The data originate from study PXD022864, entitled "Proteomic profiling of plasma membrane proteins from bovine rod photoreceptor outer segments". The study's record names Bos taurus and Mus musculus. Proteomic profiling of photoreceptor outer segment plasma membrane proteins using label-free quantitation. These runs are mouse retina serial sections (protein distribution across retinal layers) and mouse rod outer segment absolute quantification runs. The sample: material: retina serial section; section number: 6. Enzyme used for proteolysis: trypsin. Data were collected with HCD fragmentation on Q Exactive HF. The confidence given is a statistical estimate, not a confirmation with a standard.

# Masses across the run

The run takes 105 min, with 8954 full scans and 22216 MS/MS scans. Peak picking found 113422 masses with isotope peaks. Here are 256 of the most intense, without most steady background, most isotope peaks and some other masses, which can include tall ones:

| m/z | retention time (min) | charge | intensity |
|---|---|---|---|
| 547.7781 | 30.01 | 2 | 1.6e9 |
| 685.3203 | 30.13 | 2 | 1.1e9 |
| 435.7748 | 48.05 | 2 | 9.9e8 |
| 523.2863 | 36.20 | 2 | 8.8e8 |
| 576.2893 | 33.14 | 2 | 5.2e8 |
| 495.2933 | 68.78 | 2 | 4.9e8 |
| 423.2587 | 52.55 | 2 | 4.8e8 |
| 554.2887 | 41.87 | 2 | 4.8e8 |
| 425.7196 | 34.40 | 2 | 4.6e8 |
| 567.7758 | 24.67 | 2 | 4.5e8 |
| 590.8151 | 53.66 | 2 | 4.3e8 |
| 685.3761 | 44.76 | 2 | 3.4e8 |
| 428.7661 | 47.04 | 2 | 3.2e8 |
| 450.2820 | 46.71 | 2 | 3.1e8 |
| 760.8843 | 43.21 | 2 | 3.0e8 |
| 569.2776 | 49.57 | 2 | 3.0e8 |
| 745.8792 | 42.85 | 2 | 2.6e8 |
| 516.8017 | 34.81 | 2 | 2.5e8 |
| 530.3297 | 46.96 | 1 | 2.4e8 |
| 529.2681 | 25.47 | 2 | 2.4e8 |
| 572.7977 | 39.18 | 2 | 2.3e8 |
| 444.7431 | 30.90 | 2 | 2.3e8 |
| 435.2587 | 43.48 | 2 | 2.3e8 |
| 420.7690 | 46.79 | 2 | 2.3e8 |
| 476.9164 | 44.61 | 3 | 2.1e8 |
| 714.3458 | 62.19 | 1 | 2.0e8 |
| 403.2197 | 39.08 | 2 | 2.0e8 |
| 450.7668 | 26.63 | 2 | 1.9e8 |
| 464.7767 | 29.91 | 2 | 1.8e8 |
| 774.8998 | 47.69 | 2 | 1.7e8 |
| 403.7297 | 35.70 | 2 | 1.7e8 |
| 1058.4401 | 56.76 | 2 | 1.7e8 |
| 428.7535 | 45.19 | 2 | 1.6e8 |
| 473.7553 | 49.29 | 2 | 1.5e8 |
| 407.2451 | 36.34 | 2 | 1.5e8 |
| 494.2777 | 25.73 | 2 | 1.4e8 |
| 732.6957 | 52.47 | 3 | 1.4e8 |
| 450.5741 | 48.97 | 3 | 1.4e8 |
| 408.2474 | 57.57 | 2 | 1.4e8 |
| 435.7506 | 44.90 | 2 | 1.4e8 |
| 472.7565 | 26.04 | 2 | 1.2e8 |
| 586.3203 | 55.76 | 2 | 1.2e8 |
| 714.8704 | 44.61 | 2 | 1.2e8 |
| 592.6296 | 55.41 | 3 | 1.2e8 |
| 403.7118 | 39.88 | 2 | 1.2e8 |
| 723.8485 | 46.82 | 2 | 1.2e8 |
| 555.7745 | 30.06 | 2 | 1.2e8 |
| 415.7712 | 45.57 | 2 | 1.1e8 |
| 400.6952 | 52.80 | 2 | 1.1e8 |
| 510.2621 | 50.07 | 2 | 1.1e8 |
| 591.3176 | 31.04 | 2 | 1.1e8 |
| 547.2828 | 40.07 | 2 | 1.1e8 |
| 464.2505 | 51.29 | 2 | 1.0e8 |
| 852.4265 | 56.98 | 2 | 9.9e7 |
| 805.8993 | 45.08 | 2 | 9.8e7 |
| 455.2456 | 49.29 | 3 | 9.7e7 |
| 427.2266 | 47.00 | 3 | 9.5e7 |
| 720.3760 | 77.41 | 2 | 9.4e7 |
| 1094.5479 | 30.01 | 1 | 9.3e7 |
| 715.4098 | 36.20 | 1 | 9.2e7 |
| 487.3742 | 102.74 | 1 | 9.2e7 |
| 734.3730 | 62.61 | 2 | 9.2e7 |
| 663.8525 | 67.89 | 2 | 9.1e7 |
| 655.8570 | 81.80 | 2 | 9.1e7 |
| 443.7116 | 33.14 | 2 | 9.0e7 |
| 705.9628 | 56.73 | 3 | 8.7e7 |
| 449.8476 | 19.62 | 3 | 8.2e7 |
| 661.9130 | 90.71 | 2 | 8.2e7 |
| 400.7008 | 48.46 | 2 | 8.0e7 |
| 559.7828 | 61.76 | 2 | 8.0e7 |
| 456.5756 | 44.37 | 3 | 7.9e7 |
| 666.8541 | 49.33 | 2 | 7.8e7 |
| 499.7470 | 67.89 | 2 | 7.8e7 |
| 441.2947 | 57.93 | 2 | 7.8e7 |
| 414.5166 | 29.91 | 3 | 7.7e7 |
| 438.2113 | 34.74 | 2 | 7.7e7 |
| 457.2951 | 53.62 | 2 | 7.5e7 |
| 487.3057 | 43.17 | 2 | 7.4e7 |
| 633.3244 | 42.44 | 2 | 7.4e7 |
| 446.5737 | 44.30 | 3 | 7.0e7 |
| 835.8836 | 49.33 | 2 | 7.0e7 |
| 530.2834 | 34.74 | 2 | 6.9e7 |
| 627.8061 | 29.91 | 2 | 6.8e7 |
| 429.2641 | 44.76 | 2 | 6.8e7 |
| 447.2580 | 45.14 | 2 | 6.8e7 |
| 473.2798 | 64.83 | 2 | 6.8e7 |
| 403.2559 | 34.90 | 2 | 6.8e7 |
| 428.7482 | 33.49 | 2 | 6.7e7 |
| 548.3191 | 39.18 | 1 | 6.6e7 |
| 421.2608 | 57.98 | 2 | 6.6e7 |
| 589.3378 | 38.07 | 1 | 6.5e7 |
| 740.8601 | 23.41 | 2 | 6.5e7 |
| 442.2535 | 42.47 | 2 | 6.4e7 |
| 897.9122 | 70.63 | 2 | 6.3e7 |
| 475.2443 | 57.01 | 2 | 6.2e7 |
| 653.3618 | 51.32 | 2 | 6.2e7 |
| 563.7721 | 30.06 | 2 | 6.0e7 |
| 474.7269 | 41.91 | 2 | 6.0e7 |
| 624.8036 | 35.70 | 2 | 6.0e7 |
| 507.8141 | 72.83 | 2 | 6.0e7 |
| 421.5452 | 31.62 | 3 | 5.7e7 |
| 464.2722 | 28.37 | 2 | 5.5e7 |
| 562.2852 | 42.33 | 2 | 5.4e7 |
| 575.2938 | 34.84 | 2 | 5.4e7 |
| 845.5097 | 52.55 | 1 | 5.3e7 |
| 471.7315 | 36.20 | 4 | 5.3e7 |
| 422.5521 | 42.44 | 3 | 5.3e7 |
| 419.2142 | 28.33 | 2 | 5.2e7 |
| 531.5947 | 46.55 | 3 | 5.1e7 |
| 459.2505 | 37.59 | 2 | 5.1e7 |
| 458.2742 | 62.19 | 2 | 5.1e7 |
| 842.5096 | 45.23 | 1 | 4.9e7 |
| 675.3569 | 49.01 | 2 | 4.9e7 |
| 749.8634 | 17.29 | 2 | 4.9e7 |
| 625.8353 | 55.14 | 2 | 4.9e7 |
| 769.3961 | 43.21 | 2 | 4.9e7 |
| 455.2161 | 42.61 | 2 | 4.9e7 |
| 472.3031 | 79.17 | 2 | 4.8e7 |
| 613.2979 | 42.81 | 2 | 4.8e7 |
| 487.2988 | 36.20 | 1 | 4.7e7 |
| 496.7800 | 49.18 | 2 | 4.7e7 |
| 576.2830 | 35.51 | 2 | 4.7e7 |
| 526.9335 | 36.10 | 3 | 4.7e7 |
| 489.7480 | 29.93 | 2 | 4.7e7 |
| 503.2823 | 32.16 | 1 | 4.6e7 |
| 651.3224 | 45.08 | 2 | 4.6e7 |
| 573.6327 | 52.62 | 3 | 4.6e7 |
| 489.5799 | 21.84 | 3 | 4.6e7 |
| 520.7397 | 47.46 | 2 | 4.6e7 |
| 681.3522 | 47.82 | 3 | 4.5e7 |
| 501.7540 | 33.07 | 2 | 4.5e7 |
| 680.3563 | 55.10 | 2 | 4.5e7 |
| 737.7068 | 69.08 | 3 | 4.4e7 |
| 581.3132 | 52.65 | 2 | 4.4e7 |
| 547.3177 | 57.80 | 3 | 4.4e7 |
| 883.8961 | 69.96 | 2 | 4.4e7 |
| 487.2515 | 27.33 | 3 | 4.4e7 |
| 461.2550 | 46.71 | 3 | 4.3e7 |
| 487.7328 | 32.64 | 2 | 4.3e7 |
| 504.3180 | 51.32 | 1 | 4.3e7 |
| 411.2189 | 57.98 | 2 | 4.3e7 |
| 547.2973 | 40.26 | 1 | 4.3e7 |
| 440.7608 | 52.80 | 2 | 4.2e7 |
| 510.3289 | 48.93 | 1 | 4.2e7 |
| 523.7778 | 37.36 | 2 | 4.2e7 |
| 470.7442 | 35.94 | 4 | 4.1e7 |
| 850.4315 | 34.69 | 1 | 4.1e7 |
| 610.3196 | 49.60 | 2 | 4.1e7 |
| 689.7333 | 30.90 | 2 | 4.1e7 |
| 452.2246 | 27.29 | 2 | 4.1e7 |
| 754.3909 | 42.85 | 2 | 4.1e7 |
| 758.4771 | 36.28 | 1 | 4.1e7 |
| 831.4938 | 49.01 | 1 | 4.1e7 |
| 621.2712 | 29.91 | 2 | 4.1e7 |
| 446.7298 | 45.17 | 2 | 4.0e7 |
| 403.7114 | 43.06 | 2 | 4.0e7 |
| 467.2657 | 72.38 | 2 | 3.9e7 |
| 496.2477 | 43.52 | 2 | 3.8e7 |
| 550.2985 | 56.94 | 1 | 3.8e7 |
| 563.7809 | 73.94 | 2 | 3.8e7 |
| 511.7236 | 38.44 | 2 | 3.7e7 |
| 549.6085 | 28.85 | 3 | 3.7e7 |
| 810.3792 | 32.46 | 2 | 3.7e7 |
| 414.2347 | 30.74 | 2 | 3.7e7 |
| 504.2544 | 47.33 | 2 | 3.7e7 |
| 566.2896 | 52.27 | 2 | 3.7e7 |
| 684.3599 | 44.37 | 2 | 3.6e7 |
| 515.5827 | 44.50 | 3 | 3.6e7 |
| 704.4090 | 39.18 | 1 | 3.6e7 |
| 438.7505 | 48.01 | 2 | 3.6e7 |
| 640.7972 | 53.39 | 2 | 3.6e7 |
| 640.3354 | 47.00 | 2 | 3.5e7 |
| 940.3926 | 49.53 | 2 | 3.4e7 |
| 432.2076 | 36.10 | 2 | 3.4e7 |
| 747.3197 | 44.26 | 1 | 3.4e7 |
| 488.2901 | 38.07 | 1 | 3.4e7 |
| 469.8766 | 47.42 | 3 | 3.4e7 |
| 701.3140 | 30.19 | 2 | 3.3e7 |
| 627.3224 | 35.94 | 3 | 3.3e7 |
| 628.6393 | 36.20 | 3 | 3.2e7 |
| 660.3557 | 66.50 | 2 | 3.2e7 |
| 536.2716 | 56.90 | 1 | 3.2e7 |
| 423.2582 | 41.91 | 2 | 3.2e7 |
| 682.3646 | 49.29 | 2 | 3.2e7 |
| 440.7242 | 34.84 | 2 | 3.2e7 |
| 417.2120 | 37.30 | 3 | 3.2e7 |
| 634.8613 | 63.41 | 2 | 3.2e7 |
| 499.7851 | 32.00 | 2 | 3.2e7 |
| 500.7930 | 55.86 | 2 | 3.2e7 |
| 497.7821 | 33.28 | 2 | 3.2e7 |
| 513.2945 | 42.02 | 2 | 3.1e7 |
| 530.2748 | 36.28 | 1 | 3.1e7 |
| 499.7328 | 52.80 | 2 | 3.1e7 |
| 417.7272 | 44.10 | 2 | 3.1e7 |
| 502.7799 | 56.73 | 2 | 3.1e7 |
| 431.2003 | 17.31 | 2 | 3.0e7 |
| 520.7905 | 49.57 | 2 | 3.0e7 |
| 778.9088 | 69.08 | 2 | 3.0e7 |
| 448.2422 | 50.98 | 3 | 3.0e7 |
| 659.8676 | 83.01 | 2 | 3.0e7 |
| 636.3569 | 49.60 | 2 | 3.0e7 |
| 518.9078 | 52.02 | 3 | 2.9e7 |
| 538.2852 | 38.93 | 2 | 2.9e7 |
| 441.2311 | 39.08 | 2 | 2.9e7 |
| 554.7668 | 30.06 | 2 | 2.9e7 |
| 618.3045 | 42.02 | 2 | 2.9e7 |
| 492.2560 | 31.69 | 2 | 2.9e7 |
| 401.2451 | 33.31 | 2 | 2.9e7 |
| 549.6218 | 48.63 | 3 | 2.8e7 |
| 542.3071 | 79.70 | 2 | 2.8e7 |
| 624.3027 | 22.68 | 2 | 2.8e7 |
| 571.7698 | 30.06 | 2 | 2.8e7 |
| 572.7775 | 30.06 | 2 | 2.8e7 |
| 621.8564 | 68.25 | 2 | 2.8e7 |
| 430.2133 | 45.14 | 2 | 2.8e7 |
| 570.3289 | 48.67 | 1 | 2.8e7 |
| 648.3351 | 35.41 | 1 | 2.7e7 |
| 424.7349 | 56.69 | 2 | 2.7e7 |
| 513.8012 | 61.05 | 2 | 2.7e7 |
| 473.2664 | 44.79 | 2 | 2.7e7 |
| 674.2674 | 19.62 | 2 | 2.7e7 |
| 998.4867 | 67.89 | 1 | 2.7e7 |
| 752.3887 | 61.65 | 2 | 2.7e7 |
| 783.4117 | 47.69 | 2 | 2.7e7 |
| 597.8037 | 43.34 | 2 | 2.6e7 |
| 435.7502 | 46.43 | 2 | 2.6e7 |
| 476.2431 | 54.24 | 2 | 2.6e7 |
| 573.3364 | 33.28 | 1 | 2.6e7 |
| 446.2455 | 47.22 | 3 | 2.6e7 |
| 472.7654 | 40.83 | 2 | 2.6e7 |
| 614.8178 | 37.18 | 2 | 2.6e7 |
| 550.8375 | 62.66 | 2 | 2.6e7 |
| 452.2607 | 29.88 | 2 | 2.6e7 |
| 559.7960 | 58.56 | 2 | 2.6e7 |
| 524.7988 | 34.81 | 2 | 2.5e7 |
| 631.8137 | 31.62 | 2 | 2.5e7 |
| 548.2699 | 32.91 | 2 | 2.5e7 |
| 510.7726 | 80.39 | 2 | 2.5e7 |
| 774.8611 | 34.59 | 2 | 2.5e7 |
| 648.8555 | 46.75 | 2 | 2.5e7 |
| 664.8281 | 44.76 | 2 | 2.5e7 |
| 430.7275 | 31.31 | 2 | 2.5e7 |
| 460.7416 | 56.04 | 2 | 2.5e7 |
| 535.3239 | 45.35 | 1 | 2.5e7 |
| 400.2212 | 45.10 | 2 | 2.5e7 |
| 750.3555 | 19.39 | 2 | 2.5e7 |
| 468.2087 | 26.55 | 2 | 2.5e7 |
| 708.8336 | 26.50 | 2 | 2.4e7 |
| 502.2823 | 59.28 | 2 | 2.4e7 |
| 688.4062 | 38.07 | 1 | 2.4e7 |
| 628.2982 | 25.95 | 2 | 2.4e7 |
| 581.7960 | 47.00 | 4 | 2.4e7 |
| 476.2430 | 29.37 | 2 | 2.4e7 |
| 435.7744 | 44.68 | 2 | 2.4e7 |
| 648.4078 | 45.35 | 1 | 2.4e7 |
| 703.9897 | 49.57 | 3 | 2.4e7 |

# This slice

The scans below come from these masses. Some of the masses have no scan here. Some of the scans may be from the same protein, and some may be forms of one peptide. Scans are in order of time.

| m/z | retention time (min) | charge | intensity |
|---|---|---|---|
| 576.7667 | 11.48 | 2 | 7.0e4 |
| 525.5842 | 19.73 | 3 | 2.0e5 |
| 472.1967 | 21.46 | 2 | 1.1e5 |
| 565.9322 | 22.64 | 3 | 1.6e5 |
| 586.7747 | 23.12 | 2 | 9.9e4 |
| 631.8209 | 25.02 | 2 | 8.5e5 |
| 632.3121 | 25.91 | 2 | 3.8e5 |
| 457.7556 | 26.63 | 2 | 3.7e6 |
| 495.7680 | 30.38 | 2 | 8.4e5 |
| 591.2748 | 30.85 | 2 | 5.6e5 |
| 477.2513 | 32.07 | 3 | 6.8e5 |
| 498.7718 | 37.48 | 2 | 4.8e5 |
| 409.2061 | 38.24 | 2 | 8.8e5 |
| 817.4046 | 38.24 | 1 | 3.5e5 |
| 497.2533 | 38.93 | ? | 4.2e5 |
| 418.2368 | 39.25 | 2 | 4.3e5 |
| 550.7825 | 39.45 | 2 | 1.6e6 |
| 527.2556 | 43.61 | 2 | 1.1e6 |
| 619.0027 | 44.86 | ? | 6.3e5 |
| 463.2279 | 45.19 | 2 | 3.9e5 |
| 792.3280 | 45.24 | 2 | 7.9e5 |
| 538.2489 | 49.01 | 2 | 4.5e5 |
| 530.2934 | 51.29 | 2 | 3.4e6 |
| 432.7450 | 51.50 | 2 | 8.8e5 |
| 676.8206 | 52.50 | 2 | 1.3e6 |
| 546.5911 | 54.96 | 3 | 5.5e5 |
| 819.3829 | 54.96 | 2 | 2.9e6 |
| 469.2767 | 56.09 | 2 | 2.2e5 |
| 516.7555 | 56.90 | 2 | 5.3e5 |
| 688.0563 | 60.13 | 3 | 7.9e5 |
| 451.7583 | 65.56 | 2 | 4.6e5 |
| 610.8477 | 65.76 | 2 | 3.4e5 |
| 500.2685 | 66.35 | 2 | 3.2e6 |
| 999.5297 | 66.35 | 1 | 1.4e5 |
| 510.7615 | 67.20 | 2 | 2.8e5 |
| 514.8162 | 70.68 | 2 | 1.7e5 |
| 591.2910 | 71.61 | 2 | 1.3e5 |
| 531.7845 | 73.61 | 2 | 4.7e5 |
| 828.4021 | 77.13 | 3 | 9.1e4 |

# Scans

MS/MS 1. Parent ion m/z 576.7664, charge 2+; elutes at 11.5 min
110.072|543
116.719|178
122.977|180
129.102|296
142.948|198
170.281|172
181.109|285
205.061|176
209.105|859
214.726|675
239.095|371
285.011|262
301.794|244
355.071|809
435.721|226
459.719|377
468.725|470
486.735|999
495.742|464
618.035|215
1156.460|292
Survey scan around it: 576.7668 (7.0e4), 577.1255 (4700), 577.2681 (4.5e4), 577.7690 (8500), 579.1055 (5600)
Fragment annotation: none
Match: no peptide assigned

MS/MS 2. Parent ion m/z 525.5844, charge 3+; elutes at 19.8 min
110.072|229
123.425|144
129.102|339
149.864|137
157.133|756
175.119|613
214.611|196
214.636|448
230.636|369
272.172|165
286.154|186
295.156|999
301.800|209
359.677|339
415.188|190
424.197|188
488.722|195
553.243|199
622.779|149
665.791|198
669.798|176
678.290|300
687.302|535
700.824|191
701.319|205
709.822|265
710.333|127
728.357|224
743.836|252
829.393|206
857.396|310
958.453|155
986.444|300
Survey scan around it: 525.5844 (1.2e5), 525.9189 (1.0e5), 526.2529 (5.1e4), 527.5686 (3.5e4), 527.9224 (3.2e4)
Fragment annotation: {"y1 +R": 175.119, "y3++ +RE": 230.636, "y4++ +E": 295.156, "y5++ +E": 359.677, "y6++ +E": 424.197, "y7++ +E": 488.722, "y8++ +E": 553.243, "b6": 728.357, "b7 +E": 857.396, "b8 +E": 986.444, "b11++ +ERE": 700.824, "y2-H2O": 286.154, "y5-NH3": 701.319, "y6-H2O": 829.393, "y6-H2O++": 415.188, "y9-NH3++": 622.779, "y10-NH3++": 687.302, "y11-NH3++": 743.836, "a2": 157.133, "a8": 958.453}
Match: ALEREEEEERER - 99%

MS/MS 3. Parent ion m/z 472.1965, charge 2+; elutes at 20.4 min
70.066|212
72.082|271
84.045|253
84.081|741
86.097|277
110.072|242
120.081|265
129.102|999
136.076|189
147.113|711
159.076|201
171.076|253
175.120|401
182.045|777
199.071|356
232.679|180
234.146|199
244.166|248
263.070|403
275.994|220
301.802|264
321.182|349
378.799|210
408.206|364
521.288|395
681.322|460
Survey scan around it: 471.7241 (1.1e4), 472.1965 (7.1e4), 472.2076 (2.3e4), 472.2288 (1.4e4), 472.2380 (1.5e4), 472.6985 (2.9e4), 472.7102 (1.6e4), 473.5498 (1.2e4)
Fragment annotation: {"y1 +K": 147.113, "y2 +S": 234.146, "y3 +S": 321.182, "y4 +S": 408.206, "y5 +L": 521.288, "y6 +C[+57.0215]": 681.322, "b2 +DM[+15.9949]": 263.070, "y1-H2O": 129.102, "b2-CH4SO": 199.071, "imm K-NH3": 84.081, "imm L/I": 86.097}
Match: DM[+15.9949]C[+57.0215]LSSSK - 99%

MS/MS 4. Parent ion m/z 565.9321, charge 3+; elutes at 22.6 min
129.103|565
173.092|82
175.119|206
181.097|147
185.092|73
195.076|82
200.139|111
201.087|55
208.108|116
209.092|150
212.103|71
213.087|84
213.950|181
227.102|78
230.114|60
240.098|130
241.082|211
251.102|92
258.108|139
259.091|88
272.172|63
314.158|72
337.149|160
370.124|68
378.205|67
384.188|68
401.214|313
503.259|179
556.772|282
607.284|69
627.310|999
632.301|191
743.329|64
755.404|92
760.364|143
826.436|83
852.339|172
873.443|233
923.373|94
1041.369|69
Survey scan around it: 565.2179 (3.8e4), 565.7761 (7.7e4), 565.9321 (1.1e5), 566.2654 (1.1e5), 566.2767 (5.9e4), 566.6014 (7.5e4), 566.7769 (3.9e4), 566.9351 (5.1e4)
Fragment annotation: {"y1 +R": 175.119, "y3 +PE": 401.214, "y5 +PE": 627.310, "y5++": 314.158, "y6 +K": 755.404, "y6++": 378.205, "y7 +A": 826.436, "y10++ +EEE": 607.284, "y3-NH3": 384.188, "b2-H2O": 208.108, "b2-NH3": 209.092, "b3-NH3": 337.149, "b7-H2O": 852.339, "b8-H2O": 923.373, "int EA-CO": 173.092, "int AK": 200.139, "int EA": 201.087, "int PE": 227.102, "int QE-CO": 230.114, "int QE-H2O": 240.098, "int EE-H2O": 241.082, "int QE": 258.108, "int EE": 259.091}
Match: QPQEEEEAKPEPER - 90%

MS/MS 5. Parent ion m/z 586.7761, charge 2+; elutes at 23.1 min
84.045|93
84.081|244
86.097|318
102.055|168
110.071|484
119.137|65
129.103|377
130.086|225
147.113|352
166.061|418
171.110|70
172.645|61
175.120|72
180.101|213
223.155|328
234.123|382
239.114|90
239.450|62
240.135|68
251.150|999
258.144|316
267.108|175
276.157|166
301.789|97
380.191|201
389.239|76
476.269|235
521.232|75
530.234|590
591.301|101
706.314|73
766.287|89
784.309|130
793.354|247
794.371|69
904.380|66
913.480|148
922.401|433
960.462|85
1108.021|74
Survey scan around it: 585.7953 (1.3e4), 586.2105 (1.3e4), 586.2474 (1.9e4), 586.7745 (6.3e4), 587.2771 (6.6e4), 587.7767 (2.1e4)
Fragment annotation: {"y1 +K": 147.113, "y2 +E": 276.157, "y3 +L": 389.239, "y4 +S": 476.269, "y5 +D": 591.301, "y6 +D": 706.314, "y7 +S": 793.354, "y8 +E": 922.401, "y9++ +H": 530.234, "b2 +LH": 251.150, "b3 +E": 380.191, "b7": 784.309, "y1-H2O": 129.103, "y1-NH3": 130.086, "y2-H2O": 258.144, "y8-H2O": 904.380, "y9-H2O++": 521.232, "b7-H2O": 766.287, "a2": 223.155, "int HE-CO": 239.114, "int HE": 267.108, "imm E-H2O": 84.045, "imm K-NH3": 84.081, "imm L/I": 86.097, "imm E": 102.055, "imm H": 110.071}
Match: LHESDDSLEK - 99%

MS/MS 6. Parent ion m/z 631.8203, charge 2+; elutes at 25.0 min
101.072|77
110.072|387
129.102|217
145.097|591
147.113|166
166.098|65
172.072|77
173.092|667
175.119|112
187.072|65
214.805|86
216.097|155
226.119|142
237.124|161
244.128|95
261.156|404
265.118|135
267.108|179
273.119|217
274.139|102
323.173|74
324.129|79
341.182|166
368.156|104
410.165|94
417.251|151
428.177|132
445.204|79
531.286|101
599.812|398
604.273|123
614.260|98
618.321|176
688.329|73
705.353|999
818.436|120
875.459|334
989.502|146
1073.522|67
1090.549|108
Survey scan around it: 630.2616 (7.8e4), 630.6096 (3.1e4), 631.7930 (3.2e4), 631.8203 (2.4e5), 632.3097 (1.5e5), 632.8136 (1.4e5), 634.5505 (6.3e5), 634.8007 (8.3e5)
Fragment annotation: {"y1 +K": 147.113, "y2 +N": 261.156, "y5 +NGV": 531.286, "y6 +S": 618.321, "y7 +S": 705.353, "y8 +I": 818.436, "y9 +G": 875.459, "y10 +N": 989.502, "y11 +T": 1090.549, "b2 +TA": 173.092, "b3 +T": 274.139, "b5 +NG": 445.204, "y1-H2O": 129.102, "y2-NH3": 244.128, "y7-NH3": 688.329, "y11-NH3": 1073.522, "b5-NH3": 428.177, "a2": 145.097, "int NG": 172.072, "int TN": 216.097, "int TNG": 273.119}
Match: TATNGISSNGVNK - 99%

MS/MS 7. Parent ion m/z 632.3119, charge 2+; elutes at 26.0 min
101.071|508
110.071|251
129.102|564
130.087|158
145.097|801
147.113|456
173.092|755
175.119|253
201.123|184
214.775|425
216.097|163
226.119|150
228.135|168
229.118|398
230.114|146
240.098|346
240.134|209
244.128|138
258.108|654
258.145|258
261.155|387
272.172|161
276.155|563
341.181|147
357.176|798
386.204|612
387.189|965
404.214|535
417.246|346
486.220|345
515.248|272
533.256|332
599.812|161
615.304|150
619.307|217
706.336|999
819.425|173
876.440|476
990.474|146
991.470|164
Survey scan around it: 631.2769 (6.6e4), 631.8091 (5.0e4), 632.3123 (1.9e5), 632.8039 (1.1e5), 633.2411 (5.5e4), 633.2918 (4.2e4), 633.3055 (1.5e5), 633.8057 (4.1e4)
Compared with scan 6, this peptide measures about 0.98 Da heavier. Shared peaks include scan 6's b2, y1 and y2. Shifted by that mass: that scan's y6 to 619.307, y7 to 706.336, y8 to 819.425, y9 to 876.440, y10 to 990.474.
Fragment annotation: {"y1 +K": 147.113, "y2 +N": 261.155, "y4 +GV": 417.246, "y6 +SN[+0.9840]": 619.307, "y7 +S": 706.336, "y8 +I": 819.425, "y9 +G": 876.440, "y10 +N": 990.474, "b2 +TA": 173.092, "y1-H2O": 129.102, "y1-NH3": 130.087, "y2-NH3": 244.128, "y5-NH3": 515.248, "a2": 145.097, "int GIS-H2O": 240.134, "int GIS": 258.145, "int TNGI": 386.204, "y10 iso1": 991.470}
Match: TATNGISSN[+0.9840]GVNK - 95%

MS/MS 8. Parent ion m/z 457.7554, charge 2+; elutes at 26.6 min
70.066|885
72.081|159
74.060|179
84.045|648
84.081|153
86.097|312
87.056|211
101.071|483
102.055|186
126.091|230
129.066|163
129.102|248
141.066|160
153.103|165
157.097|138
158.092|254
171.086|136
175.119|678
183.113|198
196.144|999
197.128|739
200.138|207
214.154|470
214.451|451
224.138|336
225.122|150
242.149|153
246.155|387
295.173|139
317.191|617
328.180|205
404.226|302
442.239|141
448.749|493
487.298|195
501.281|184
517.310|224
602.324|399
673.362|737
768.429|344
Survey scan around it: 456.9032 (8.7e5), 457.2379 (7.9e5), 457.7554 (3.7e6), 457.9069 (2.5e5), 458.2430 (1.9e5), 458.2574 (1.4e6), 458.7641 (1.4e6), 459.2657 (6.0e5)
Fragment annotation: {"y1 +R": 175.119, "y2 +A": 246.155, "y4 +LQ": 487.298, "y6 +EG": 673.362, "b2 +QL": 242.149, "y1-NH3": 158.092, "y6-H2O++": 328.180, "y7-H2O": 768.429, "b2-H2O": 224.138, "b2-NH3": 225.122, "a1": 101.071, "a2": 214.154, "precursor-H2O++": 448.749, "imm E-H2O": 84.045, "imm L/I": 86.097, "imm E": 102.055}
Match: QLEGLQAR - 40%; alternatively QISSSVASK[+8.0142] - 10%; alternatively none of these - 50%

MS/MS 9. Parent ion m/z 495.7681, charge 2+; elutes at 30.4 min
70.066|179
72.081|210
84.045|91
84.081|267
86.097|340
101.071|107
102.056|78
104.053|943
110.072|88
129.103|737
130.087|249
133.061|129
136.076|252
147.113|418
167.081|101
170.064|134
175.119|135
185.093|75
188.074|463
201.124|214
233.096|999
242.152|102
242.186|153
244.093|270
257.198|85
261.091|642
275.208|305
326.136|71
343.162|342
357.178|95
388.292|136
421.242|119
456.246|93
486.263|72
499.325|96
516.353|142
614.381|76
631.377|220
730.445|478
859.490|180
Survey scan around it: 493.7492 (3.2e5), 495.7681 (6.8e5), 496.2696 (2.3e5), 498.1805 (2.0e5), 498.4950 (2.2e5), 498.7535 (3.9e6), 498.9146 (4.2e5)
Fragment annotation: {"y1 +K": 147.113, "y2 +K": 275.208, "y3 +L": 388.292, "y4 +Q": 516.353, "y5 +D": 631.377, "y6 +V": 730.445, "y7 +E": 859.490, "b2 +ME": 261.091, "y1-H2O": 129.103, "y1-NH3": 130.087, "y2-H2O": 257.198, "y4-NH3": 499.325, "y7-H2O++": 421.242, "a2": 233.096, "int QL": 242.152, "int LK": 242.186, "int DQ": 244.093, "int VDQ": 343.162, "int DQL": 357.178, "int VDQL": 456.246, "imm V": 72.081, "imm E-H2O": 84.045, "imm K-NH3": 84.081, "imm L/I": 86.097, "imm Q": 101.071, "imm E": 102.056, "imm M": 104.053}
Match: MEVDQLKK - 99%

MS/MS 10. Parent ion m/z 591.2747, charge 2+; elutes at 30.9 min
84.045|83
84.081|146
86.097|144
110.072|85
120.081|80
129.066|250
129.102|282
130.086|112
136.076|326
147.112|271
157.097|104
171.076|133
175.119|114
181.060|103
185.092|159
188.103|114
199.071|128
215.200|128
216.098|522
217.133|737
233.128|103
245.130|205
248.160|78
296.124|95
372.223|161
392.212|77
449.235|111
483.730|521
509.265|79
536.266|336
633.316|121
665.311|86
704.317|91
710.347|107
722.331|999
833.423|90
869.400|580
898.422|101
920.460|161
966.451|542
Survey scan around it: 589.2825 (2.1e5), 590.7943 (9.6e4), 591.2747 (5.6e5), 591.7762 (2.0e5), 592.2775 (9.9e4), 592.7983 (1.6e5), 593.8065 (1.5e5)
Fragment annotation: {"y1 +K": 147.112, "y2 +T": 248.160, "y4 +GS": 392.212, "y5 +G": 449.235, "y6 +S": 536.266, "y7 +E": 665.311, "y8 +G": 722.331, "y9 +F": 869.400, "y10 +P": 966.451, "y10++": 483.730, "b2 +TN": 216.098, "y1-H2O": 129.102, "y1-NH3": 130.086, "y8-H2O": 704.317, "b2-NH3": 199.071, "b3-NH3": 296.124, "a2": 188.103, "int PF-CO": 217.133, "int PF": 245.130, "imm E-H2O": 84.045, "imm K-NH3": 84.081, "imm F": 120.081}
Match: TNPFGESGGSTK - 99%

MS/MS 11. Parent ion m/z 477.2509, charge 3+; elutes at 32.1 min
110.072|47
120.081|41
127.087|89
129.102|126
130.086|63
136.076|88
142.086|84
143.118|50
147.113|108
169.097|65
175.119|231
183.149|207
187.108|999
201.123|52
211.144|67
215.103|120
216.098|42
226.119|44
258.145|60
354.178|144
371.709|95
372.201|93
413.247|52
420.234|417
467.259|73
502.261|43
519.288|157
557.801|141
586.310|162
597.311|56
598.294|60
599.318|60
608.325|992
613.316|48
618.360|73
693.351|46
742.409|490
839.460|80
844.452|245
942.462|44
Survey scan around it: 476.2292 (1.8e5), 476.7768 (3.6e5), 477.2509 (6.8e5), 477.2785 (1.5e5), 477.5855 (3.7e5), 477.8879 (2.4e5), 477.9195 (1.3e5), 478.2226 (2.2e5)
Fragment annotation: {"y1 +R": 175.119, "y5": 519.288, "y6 +V": 618.360, "y8 +PE": 844.452, "y10++ +NR": 557.801, "y10+++": 372.201, "y11++ +T": 608.325, "b2 +DV": 215.103, "y5-NH3": 502.261, "y11-H2O++": 599.318, "a2": 187.108, "int VT": 201.123, "int TN": 216.098}
Match: DVTNRPEVGSTVR - 99%

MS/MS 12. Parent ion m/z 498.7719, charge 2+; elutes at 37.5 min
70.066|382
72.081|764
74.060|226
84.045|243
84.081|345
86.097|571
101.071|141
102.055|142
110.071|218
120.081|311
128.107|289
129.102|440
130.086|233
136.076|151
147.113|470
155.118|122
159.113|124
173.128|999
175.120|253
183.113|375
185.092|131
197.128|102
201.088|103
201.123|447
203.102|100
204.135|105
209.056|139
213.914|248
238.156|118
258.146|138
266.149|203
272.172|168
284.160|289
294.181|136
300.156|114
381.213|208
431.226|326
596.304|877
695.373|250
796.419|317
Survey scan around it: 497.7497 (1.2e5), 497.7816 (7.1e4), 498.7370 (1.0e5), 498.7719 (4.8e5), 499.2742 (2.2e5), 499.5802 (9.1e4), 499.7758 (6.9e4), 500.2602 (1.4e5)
Fragment annotation: {"y1 +K": 147.113, "y2 +F": 294.181, "y3 +S": 381.213, "y6 +GGT": 596.304, "y7 +V": 695.373, "y8 +T": 796.419, "b2 +VT": 201.123, "y1-H2O": 129.102, "y1-NH3": 130.086, "b2-H2O": 183.113, "b3-H2O": 284.160, "a2": 173.128, "int TT-H2O": 185.092, "int TT": 203.102, "int TVG": 258.146, "imm V": 72.081, "imm T": 74.060, "imm K-NH3": 84.081, "imm F": 120.081}
Match: VTTVGGTSFK - 99%

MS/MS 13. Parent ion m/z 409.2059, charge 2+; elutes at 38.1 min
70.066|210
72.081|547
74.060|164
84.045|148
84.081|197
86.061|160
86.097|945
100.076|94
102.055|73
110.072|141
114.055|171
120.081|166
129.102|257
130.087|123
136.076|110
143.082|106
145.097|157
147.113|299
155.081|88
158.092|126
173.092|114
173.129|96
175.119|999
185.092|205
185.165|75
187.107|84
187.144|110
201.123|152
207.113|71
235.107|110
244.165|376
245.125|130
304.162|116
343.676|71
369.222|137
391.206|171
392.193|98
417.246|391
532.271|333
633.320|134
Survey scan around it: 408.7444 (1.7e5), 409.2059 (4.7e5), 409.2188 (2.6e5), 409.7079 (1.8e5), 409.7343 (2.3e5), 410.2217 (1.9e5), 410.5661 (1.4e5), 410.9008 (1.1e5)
Fragment annotation: {"y1 +R": 175.119, "y2 +E": 304.162, "y3 +L": 417.246, "y4 +D": 532.271, "y5 +T": 633.320, "b1 +[+42.0106]-A": 114.055, "b2 +A": 185.092, "y1-NH3": 158.092, "y6-H2O++": 343.676, "a1": 86.061, "int AT-CO": 145.097, "int AT-H2O": 155.081, "int AT": 173.092, "imm T": 74.060, "imm E-H2O": 84.045, "imm L/I": 86.097, "imm E": 102.055}
Match: [+42.0106]-AATDLER - 99%

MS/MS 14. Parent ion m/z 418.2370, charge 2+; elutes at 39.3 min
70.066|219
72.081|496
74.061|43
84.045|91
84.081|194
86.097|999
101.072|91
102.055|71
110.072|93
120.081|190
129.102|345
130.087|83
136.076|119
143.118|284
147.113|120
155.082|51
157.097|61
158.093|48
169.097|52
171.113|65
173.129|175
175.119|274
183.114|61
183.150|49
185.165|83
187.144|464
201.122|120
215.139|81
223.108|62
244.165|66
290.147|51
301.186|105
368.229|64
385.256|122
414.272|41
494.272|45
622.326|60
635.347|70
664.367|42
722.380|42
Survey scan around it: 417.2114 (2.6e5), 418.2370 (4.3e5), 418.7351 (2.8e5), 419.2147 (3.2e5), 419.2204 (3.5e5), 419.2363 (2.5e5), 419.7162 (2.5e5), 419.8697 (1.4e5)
Fragment annotation: {"y1 +R": 175.119, "y3 +PI": 385.256, "y5 +SY": 635.347, "y6 +S": 722.380, "b2 +LS": 201.122, "y1-NH3": 158.093, "y3-NH3": 368.229, "b2-H2O": 183.114, "a2": 173.129, "imm P": 70.066, "imm L/I": 86.097, "imm Y": 136.076}
Match: LSSYPIR - 95%

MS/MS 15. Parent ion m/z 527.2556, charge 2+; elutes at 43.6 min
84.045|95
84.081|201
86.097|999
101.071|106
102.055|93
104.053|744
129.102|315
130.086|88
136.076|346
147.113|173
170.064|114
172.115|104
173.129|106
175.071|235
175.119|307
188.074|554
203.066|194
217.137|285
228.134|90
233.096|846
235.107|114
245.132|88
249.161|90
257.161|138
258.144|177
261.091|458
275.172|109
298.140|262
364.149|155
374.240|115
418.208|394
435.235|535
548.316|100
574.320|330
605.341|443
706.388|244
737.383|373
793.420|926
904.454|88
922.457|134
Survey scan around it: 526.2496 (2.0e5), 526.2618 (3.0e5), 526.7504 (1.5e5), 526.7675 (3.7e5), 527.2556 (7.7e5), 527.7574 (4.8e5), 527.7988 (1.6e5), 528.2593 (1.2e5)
Fragment annotation: {"y1 +R": 175.119, "y3 +PY": 435.235, "y4 +L": 548.316, "y5 +G": 605.341, "y6 +T": 706.388, "y7 +S": 793.420, "y8 +E": 922.457, "b2 +ME": 261.091, "y3-NH3": 418.208, "y8-H2O": 904.454, "a2": 233.096, "imm E-H2O": 84.045, "imm L/I": 86.097, "imm E": 102.055, "imm M": 104.053, "imm Y": 136.076}
Match: MESTGLPYR - 99%

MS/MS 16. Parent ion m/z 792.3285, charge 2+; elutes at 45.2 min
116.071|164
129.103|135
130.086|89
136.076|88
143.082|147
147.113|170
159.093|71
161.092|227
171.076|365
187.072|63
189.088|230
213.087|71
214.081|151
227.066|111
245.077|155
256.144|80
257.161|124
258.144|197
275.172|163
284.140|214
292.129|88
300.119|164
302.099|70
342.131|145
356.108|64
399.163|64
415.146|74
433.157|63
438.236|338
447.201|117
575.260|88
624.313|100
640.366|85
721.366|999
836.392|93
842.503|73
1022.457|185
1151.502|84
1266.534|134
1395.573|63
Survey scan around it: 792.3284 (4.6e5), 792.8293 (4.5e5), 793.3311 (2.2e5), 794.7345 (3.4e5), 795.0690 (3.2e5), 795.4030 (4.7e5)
Fragment annotation: {"y1 +K": 147.113, "y2 +Q": 275.172, "y3 +Y": 438.236, "y4 +W": 624.313, "y5 +P": 721.366, "y6 +D": 836.392, "y8 +GE": 1022.457, "y9 +E": 1151.502, "y10 +D": 1266.534, "y11 +E": 1395.573, "b2 +ST": 189.088, "b4 +ED": 433.157, "y1-H2O": 129.103, "y1-NH3": 130.086, "y2-H2O": 257.161, "y2-NH3": 258.144, "b2-H2O": 171.076, "b3-H2O": 300.119, "b4-H2O": 415.146, "a2": 161.092, "int EG": 187.072, "int DP": 213.087, "int ED-H2O": 227.066, "int ED": 245.077, "int PW-CO": 256.144, "int PW": 284.140, "int YQ": 292.129, "int DEG": 302.099, "int EDP": 342.131, "int DPW": 399.163, "int PWY": 447.201, "int PWYQ": 575.260, "imm Y": 136.076, "imm W": 159.093}
Match: STEDEGEDPWYQK - 99%

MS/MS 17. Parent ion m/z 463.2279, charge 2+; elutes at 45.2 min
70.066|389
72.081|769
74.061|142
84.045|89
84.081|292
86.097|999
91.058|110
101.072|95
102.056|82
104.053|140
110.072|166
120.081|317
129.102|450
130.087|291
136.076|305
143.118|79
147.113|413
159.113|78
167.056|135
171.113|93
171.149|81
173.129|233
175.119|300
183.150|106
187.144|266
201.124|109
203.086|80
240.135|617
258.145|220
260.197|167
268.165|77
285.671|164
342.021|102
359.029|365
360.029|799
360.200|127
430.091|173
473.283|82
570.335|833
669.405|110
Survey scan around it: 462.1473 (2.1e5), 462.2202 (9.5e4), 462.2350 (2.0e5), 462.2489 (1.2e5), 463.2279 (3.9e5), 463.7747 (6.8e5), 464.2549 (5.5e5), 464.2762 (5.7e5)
Fragment annotation: {"y1 +K": 147.113, "y2 +L": 260.197, "y1-H2O": 129.102, "y1-NH3": 130.087, "imm K-NH3": 84.081, "imm L/I": 86.097, "imm M": 104.053}
Match: M[+15.9949]M[+15.9949]SNGILK - 90%
Probable second peptide in the scan: ASVVPLGAGR (2+, m/z 463.77): y1 175.119, b3 258.145, y4 360.200, y5 473.283, y6 570.335, y7 669.405

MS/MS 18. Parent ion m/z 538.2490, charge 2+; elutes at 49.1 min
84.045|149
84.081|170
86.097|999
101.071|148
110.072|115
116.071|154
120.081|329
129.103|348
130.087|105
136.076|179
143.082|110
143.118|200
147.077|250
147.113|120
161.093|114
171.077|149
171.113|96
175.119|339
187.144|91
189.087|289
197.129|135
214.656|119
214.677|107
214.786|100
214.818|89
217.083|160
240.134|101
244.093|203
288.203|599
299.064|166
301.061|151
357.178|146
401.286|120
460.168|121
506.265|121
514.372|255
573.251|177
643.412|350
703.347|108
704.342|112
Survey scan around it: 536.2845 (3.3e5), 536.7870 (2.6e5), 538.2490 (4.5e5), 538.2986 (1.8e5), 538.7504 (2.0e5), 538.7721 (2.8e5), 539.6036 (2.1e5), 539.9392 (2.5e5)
Fragment annotation: {"y2 +AG": 147.077, "b2 +SE": 217.083, "b4 +EN": 460.168, "b5 +I": 573.251, "a2": 189.087, "int ENI": 357.178, "imm E-H2O": 84.045, "imm L/I": 86.097, "imm Q": 101.071}
Match: SEENIDQLAG - 90%

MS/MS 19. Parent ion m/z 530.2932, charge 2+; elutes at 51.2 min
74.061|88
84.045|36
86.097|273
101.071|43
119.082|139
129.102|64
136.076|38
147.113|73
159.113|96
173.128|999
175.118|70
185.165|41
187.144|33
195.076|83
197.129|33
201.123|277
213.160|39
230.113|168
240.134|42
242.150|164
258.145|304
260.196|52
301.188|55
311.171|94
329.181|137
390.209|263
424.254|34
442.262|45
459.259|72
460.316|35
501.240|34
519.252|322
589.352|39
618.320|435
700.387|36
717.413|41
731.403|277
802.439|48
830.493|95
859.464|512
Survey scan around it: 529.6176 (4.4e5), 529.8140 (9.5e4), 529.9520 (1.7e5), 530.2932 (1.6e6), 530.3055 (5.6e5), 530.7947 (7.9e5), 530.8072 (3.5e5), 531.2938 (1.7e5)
Fragment annotation: {"y1 +R": 175.118, "y4 +GTG": 390.209, "y5 +E": 519.252, "y6 +V": 618.320, "y7 +L": 731.403, "y8 +A": 802.439, "y9 +G": 859.464, "b2 +SL": 201.123, "b3 +G": 258.145, "b4 +A": 329.181, "b5 +L": 442.262, "y5-H2O": 501.240, "b3-H2O": 240.134, "b4-H2O": 311.171, "b5-H2O": 424.254, "a2": 173.128, "a4": 301.188, "int LV-CO": 185.165, "int LV": 213.160, "int LGA": 242.150, "imm T": 74.061, "imm E-H2O": 84.045, "imm L/I": 86.097}
Match: SLGALVEGTGR - 99%

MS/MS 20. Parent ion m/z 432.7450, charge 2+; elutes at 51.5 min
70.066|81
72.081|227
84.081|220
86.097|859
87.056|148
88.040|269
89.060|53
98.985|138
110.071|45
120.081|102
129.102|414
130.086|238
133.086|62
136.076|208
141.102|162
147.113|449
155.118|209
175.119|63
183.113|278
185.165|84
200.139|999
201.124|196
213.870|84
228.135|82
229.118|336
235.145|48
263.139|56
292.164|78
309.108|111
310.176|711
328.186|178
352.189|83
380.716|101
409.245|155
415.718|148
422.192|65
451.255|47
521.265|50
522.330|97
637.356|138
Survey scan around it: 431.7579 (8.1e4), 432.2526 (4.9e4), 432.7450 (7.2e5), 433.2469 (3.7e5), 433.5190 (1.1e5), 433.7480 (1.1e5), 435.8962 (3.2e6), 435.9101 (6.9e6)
Fragment annotation: {"y1 +K": 147.113, "y2 +Y": 310.176, "y3 +V": 409.245, "y4 +L": 522.330, "y5 +D": 637.356, "b2 +NI": 228.135, "y1-H2O": 129.102, "y1-NH3": 130.086, "y2-H2O": 292.164, "a1": 87.056, "a2": 200.139, "int ID-CO": 201.124, "int ID": 229.118, "int VY-CO": 235.145, "int VY": 263.139, "int DLV": 328.186, "imm V": 72.081, "imm K-NH3": 84.081, "imm L/I": 86.097, "imm D": 88.040, "imm Y": 136.076}
Match: NIDLVYK - 99%

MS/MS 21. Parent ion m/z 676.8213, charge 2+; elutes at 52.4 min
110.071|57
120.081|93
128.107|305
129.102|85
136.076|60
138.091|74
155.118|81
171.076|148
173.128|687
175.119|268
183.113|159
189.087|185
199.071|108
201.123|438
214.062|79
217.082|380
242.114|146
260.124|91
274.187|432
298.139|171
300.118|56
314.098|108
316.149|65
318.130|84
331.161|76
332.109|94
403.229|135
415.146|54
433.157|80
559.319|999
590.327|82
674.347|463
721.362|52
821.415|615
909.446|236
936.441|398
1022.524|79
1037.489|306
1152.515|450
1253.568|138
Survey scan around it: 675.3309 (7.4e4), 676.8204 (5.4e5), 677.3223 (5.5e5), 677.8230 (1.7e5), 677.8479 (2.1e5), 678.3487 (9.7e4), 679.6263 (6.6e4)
Fragment annotation: {"y1 +R": 175.119, "y2 +V": 274.187, "y3 +E": 403.229, "y5 +GV": 559.319, "y6 +D": 674.347, "y7 +F": 821.415, "y8 +D": 936.441, "y9 +T": 1037.489, "y10 +D": 1152.515, "y11 +T": 1253.568, "b2 +VT": 201.123, "b3 +D": 316.149, "b2-H2O": 183.113, "b3-H2O": 298.139, "a2": 173.128, "int TD-CO": 189.087, "int TD-H2O": 199.071, "int TD": 217.082, "int TDT-H2O": 300.118, "int DTD-H2O": 314.098, "int TDT": 318.130, "int DTD": 332.109, "int TDTD": 433.157, "imm F": 120.081}
Match: VTDTDFDGVEVR - 99%

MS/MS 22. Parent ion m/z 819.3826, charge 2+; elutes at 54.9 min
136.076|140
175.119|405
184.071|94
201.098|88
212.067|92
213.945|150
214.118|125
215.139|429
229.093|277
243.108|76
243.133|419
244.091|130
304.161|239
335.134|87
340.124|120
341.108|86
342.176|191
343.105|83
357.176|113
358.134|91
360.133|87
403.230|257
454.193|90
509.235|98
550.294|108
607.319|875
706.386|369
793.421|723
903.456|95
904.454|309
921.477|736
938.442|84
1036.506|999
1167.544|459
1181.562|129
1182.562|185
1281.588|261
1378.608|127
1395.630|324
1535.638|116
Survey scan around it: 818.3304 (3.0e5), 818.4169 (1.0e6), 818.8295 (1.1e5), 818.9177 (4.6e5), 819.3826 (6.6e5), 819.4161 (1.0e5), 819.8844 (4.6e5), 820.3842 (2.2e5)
Fragment annotation: {"y1 +R": 175.119, "y2 +E": 304.161, "y3 +V": 403.230, "y4 +F": 550.294, "y5 +G": 607.319, "y6 +V": 706.386, "y7 +S": 793.421, "y8 +Q": 921.477, "y9 +D": 1036.506, "y10 +M": 1167.544, "y11 +N": 1281.588, "y12 +N": 1395.630, "b2 +IE": 243.133, "b3 +N": 357.176, "y8-NH3": 904.454, "y12-NH3": 1378.608, "b4-NH3": 454.193, "a2": 215.139, "int NN-CO": 201.098, "int NN": 229.093, "int EN": 244.091, "int ENN-H2O": 340.124, "int ENN": 358.134, "int NNM": 360.133}
Match: IENNMDQSVGFVER - 99%

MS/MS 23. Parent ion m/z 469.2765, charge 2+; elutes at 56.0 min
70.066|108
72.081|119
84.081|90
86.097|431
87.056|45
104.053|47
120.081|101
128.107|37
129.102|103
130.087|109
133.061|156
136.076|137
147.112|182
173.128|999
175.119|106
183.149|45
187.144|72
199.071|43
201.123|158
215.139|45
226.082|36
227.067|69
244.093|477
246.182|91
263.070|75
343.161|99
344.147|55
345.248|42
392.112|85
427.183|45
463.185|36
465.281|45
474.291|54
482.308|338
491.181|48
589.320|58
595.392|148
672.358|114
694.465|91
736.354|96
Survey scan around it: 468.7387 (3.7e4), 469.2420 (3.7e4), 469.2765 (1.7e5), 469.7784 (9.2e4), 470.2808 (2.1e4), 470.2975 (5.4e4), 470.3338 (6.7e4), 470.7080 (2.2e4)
Fragment annotation: {"y1 +R": 175.119, "y4 +PPL": 482.308, "y5 +L": 595.392, "y6 +V": 694.465, "b2 +DQ": 244.093, "b3 +V": 343.161, "y4-NH3": 465.281, "b2-H2O": 226.082, "b2-NH3": 227.067, "imm P": 70.066, "imm V": 72.081, "imm L/I": 86.097}
Match: DQVLPPLR - 99%
Probable second peptide in the scan: SLM[+15.9949]DEVVK (2+, m/z 468.74): y1 147.112, b2 201.123, y2 246.182, y3 345.248, b4 463.185, y4 474.291, y5 589.320, y6 736.354

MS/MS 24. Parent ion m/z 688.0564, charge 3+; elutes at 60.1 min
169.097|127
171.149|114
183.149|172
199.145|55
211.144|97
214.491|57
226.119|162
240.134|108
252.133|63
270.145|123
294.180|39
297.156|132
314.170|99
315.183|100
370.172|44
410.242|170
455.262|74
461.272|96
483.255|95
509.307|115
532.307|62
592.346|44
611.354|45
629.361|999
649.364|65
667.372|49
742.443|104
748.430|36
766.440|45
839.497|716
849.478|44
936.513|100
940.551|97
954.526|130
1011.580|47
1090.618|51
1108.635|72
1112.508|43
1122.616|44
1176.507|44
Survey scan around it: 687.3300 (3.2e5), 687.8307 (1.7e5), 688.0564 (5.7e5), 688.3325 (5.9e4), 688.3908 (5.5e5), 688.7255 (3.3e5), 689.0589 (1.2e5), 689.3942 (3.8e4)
Fragment annotation: {"y5": 461.272, "y6 +A": 532.307, "y7 +P": 629.361, "y7++": 315.183, "y8 +L": 742.443, "y9 +P": 839.497, "y10 +T": 940.551, "y11 +A": 1011.580, "y12 +P": 1108.635, "b4": 483.255, "b6 +AL": 667.372, "b7 +V": 766.440, "b9 +TS": 954.526, "b11 +PA": 1122.616, "y7-H2O": 611.354, "y12-H2O": 1090.618, "b2-H2O": 240.134, "b3-H2O++": 169.097, "b6-H2O": 649.364, "b7-H2O": 748.430, "b8-H2O": 849.478, "b9-H2O": 936.513, "a4": 455.262, "int PL-CO": 183.149, "int PL": 211.144, "int PQ": 226.119, "int PAT-H2O": 252.133, "int PAT": 270.145, "int PQA": 297.156, "int PAGSG": 370.172, "int PQAL": 410.242, "int PQALV": 509.307}
Match: EKPQALVTSPATPLPAGSGIK - 99%

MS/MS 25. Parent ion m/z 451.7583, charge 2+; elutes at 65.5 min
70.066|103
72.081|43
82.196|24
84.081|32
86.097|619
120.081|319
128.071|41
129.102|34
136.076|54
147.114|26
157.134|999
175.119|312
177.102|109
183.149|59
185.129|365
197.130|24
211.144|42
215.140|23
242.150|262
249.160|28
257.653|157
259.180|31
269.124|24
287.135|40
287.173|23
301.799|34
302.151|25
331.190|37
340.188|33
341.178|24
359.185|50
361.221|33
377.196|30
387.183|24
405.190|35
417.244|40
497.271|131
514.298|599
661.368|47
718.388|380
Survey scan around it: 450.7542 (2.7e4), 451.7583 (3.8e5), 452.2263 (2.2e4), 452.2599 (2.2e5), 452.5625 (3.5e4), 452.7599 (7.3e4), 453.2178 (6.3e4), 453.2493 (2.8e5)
Fragment annotation: {"y1 +R": 175.119, "y3 +LE": 417.244, "y4 +P": 514.298, "y4++": 257.653, "y5 +F": 661.368, "y5++": 331.190, "y6 +G": 718.388, "b2 +AL": 185.129, "b3 +G": 242.150, "y2-NH3": 287.135, "y4-NH3": 497.271, "a2": 157.134, "int PL-CO": 183.149, "int PL": 211.144, "int GFP": 302.151, "int PLE": 340.188, "imm P": 70.066, "imm L/I": 86.097, "imm F": 120.081}
Match: ALGFPLER - 98%

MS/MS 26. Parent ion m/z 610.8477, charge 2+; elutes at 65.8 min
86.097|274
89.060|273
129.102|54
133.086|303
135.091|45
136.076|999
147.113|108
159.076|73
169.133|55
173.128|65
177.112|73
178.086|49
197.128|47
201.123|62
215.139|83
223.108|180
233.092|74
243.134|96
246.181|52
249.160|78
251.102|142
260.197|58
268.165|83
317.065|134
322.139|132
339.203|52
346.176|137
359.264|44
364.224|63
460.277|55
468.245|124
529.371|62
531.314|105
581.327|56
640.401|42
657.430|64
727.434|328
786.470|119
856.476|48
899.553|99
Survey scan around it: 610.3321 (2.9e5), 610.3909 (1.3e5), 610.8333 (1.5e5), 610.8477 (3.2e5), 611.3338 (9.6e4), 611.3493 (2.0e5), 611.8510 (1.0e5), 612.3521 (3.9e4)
Fragment annotation: {"y1 +K": 147.113, "y2 +V": 246.181, "y3 +L": 359.264, "y5 +GL": 529.371, "y6 +Q": 657.430, "y7 +E": 786.470, "y8 +L": 899.553, "b2 +TG": 159.076, "b3 +Y": 322.139, "y1-H2O": 129.102, "y6-NH3": 640.401, "int LE-CO": 215.139, "int LE": 243.134, "imm L/I": 86.097, "imm Y": 136.076}
Match: TGYLEQGLLVK - 99%
Probable second peptide in the scan: YSLEPVAAELK (2+, m/z 610.33): b2 251.102, y2 260.197, y4 460.277, y5 531.314, y7 727.434, y8 856.476

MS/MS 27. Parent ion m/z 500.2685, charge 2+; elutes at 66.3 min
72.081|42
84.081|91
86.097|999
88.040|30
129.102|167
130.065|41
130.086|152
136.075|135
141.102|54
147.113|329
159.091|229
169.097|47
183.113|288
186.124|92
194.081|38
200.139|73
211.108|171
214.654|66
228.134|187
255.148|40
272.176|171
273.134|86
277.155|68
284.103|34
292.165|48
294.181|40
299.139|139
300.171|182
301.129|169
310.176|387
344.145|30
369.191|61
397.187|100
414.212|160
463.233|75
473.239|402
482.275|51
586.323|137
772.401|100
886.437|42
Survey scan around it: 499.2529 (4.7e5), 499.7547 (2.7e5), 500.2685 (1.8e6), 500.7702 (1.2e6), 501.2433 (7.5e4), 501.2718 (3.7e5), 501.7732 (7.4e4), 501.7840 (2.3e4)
Fragment annotation: {"y1 +K": 147.113, "y2 +Y": 310.176, "y3 +Y": 473.239, "y4 +I": 586.323, "y5 +W": 772.401, "y6 +N": 886.437, "b2 +LN": 228.134, "b3 +W": 414.212, "y1-H2O": 129.102, "y1-NH3": 130.086, "y2-H2O": 292.165, "b2-NH3": 211.108, "b3-NH3": 397.187, "a2": 200.139, "int WI-CO": 272.176, "int NW-CO": 273.134, "int IY": 277.155, "int WI": 300.171, "int NW": 301.129, "int WIY": 463.233, "imm K-NH3": 84.081, "imm L/I": 86.097, "imm Y": 136.075, "imm W": 159.091}
Match: LNWIYYK - 99%

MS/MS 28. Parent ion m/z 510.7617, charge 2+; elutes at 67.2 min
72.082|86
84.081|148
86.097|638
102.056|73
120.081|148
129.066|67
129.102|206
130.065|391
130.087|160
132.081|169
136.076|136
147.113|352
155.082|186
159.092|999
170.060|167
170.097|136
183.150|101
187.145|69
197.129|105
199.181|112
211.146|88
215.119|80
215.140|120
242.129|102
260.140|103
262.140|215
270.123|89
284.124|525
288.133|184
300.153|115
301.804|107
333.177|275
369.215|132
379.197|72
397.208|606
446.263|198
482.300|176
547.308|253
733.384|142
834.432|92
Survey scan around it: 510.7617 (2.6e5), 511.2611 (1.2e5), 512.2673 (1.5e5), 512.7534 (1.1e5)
Fragment annotation: {"y1 +K": 147.113, "y2 +D": 262.140, "y3 +A": 333.177, "y4 +I": 446.263, "y5 +T": 547.308, "y6 +W": 733.384, "y7 +T": 834.432, "b2 +WT": 288.133, "y1-H2O": 129.102, "y1-NH3": 130.087, "y4-NH3++": 215.119, "b2-H2O": 270.123, "a2": 260.140, "int TI-CO": 187.145, "int TI-H2O": 197.129, "int TI": 215.140, "int IAD": 300.153, "imm K-NH3": 84.081, "imm L/I": 86.097, "imm W": 159.092}
Match: WTWTIADK - 99%

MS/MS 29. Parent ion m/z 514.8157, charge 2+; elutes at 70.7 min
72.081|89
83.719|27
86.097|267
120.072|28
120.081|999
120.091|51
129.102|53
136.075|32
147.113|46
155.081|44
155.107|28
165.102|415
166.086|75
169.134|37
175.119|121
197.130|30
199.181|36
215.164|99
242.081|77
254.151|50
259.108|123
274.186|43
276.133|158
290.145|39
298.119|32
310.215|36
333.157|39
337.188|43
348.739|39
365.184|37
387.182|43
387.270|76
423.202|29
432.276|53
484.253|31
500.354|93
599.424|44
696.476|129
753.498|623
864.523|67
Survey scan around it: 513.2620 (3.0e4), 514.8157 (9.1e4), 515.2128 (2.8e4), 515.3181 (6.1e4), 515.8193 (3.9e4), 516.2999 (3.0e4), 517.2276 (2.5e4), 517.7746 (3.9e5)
Fragment annotation: {"y1 +R": 175.119, "y2 +V": 274.186, "y3 +L": 387.270, "y4 +L": 500.354, "y5 +V": 599.424, "y6 +P": 696.476, "y6++": 348.739, "y7 +G": 753.498, "b2 +FQ": 276.133, "b3 +G": 333.157, "y8-NH3": 864.523, "b2-NH3": 259.108, "int GP": 155.081, "int PV-CO": 169.134, "int PV": 197.130, "int GPV": 254.151, "imm V": 72.081, "imm L/I": 86.097, "imm F": 120.081}
Match: FQGPVLLVR - 99%

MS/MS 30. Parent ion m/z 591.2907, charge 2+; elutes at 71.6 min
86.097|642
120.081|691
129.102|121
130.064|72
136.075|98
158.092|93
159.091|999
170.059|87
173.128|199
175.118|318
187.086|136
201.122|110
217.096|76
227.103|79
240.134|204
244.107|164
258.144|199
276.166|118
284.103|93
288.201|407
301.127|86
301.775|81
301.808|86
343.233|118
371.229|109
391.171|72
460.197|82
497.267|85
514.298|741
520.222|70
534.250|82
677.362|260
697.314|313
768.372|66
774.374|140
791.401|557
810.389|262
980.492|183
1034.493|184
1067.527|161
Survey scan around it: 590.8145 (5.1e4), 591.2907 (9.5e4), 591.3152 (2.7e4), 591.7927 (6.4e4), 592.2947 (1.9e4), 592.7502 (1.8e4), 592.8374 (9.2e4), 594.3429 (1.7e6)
Fragment annotation: {"y1 +R": 175.118, "y2 +I": 288.201, "y4 +PE": 514.298, "y5 +Y": 677.362, "y6 +N": 791.401, "y8 +GW": 1034.493, "b3 +FGW": 391.171, "y1-NH3": 158.092, "y4-NH3": 497.267, "y6-NH3": 774.374, "b2-H2O": 187.086, "int PE": 227.103, "int GW": 244.107, "int WN": 301.127, "imm L/I": 86.097, "imm F": 120.081, "imm Y": 136.075, "imm W": 159.091}
Match: FGWNYPEIR - 99%
Probable second peptide in the scan: ISGLIYEETR (2+, m/z 590.81): b2 201.122, b3 258.144, y2 276.166, b4 371.229, y4 534.250, y5 697.314, y6 810.389, y9 1067.527

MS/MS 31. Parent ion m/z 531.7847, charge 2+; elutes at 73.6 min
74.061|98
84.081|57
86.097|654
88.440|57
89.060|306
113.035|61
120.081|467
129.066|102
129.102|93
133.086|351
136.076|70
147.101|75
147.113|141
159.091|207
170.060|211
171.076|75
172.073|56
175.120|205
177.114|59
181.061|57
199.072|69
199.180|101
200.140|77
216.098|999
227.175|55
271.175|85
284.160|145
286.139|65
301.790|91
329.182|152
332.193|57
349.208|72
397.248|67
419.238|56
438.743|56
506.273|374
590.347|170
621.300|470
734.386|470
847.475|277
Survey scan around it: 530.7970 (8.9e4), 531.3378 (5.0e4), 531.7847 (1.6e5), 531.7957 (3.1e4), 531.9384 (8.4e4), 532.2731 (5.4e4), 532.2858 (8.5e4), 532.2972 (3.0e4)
Fragment annotation: {"y1 +R": 175.120, "y3 +ML": 419.238, "y4 +S": 506.273, "y5 +D": 621.300, "y6 +I": 734.386, "y7 +I": 847.475, "b2 +TN": 216.098, "b3 +I": 329.182, "y2-NH3": 271.175, "b2-NH3": 199.072, "a1": 74.061, "int II-CO": 199.180, "int II": 227.175, "imm L/I": 86.097}
Match: TNIIDSMLR - 99%

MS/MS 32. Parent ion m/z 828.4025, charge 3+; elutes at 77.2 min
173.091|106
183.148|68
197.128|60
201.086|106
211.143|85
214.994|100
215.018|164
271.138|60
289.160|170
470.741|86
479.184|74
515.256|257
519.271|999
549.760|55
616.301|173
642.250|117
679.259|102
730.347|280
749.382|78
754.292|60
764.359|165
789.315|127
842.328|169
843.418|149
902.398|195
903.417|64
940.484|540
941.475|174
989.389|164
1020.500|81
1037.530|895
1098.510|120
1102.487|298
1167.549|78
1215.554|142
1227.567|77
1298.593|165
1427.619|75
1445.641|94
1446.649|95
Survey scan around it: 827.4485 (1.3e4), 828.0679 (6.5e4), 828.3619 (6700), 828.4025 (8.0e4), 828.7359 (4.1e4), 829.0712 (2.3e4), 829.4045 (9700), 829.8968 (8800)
Fragment annotation: none
Match: none found

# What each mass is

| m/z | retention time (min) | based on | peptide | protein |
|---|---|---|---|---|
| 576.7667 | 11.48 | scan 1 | no label | - |
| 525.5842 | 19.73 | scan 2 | ALEREEEEERER | Prpf40b |
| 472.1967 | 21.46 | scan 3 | DM[+15.9949]C[+57.0215]LSSSK | Sv2b |
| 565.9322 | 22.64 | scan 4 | QPQEEEEAKPEPER | Prpf40b |
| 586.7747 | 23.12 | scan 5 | LHESDDSLEK | Ric8b |
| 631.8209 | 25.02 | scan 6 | TATNGISSNGVNK | Elovl4 |
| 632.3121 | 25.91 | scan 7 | TATNGISSN[+0.9840]GVNK | Elovl4 |
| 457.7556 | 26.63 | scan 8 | QLEGLQAR (only a guess) | - |
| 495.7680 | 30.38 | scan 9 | MEVDQLKK | Gngt1 |
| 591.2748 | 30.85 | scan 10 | TNPFGESGGSTK | Appl1 |
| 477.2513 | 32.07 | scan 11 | DVTNRPEVGSTVR | Ric8b |
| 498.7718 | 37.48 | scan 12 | VTTVGGTSFK | Tpp1 |
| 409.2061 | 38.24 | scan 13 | [+42.0106]-AATDLER | Septin8 |
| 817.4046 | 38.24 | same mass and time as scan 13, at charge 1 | [+42.0106]-AATDLER | Septin8 |
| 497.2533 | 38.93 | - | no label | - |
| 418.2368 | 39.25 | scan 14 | LSSYPIR | Nup133 |
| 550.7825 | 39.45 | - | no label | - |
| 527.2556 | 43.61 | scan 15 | MESTGLPYR | Gucy2e (or a close relative) |
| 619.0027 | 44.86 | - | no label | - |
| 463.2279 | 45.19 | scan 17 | M[+15.9949]M[+15.9949]SNGILK | Ahcy |
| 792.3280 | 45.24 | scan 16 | STEDEGEDPWYQK | Rs1 |
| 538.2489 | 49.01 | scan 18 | SEENIDQLAG | Hpf1 |
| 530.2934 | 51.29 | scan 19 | SLGALVEGTGR | Rbp3 |
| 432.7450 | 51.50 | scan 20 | NIDLVYK | Dync1li1 |
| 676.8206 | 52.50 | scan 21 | VTDTDFDGVEVR | Nceh1 |
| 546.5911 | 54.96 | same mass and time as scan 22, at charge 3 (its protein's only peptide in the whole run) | IENNMDQSVGFVER | Stx3 (or a close relative) (rests on one peptide) |
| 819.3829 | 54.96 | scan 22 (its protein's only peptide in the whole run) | IENNMDQSVGFVER | Stx3 (or a close relative) (rests on one peptide) |
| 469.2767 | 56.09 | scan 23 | DQVLPPLR | Ric8b |
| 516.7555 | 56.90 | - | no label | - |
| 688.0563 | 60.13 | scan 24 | EKPQALVTSPATPLPAGSGIK | Cfdp1 |
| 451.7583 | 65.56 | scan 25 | ALGFPLER | Cs |
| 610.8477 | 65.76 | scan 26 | TGYLEQGLLVK | Cnga1 |
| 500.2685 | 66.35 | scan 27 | LNWIYYK | Rs1 |
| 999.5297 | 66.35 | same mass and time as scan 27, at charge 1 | LNWIYYK | Rs1 |
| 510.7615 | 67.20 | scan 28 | WTWTIADK | Elovl4 |
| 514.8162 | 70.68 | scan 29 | FQGPVLLVR | Abhd16a |
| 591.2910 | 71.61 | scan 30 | FGWNYPEIR | Cnga1 |
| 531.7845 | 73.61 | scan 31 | TNIIDSMLR | Gucy2e (or a close relative) |
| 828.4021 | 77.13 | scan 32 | no label | - |

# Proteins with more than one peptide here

- Scans 2 and 4: 2 peptides of Pre-mRNA-processing factor 40 homolog B (Prpf40b, Q80W14). These scans cover residues 255-268 and 470-481 of its 870 residues.
- Scans 5, 11 and 23: 3 peptides of Chaperone Ric-8B (Ric8b, Q80XE1). These scans cover residues 98-107 and 386-406 of its 520 residues.
- Scans 6, 7 and 28: 2 peptides of Very long chain fatty acid elongase 4 (Elovl4, Q9EQC4). These scans cover residues 28-35 and 281-293 of its 312 residues.
- Scans 15 and 31: 2 peptides of Retinal guanylyl cyclase 1 (Gucy2e, P52785). These scans cover residues 817-825 and 1012-1020 of its 1108 residues. Each could also come from a close relative.
- Scans 16 and 27: 2 peptides of Retinoschisin (Rs1, Q9Z1L4). These scans cover residues 24-36 and 161-167 of its 224 residues.
- Scans 26 and 30: 2 peptides of Cyclic nucleotide-gated channel alpha-1 (Cnga1, P29974). These scans cover residues 213-223 and 255-263 of its 684 residues.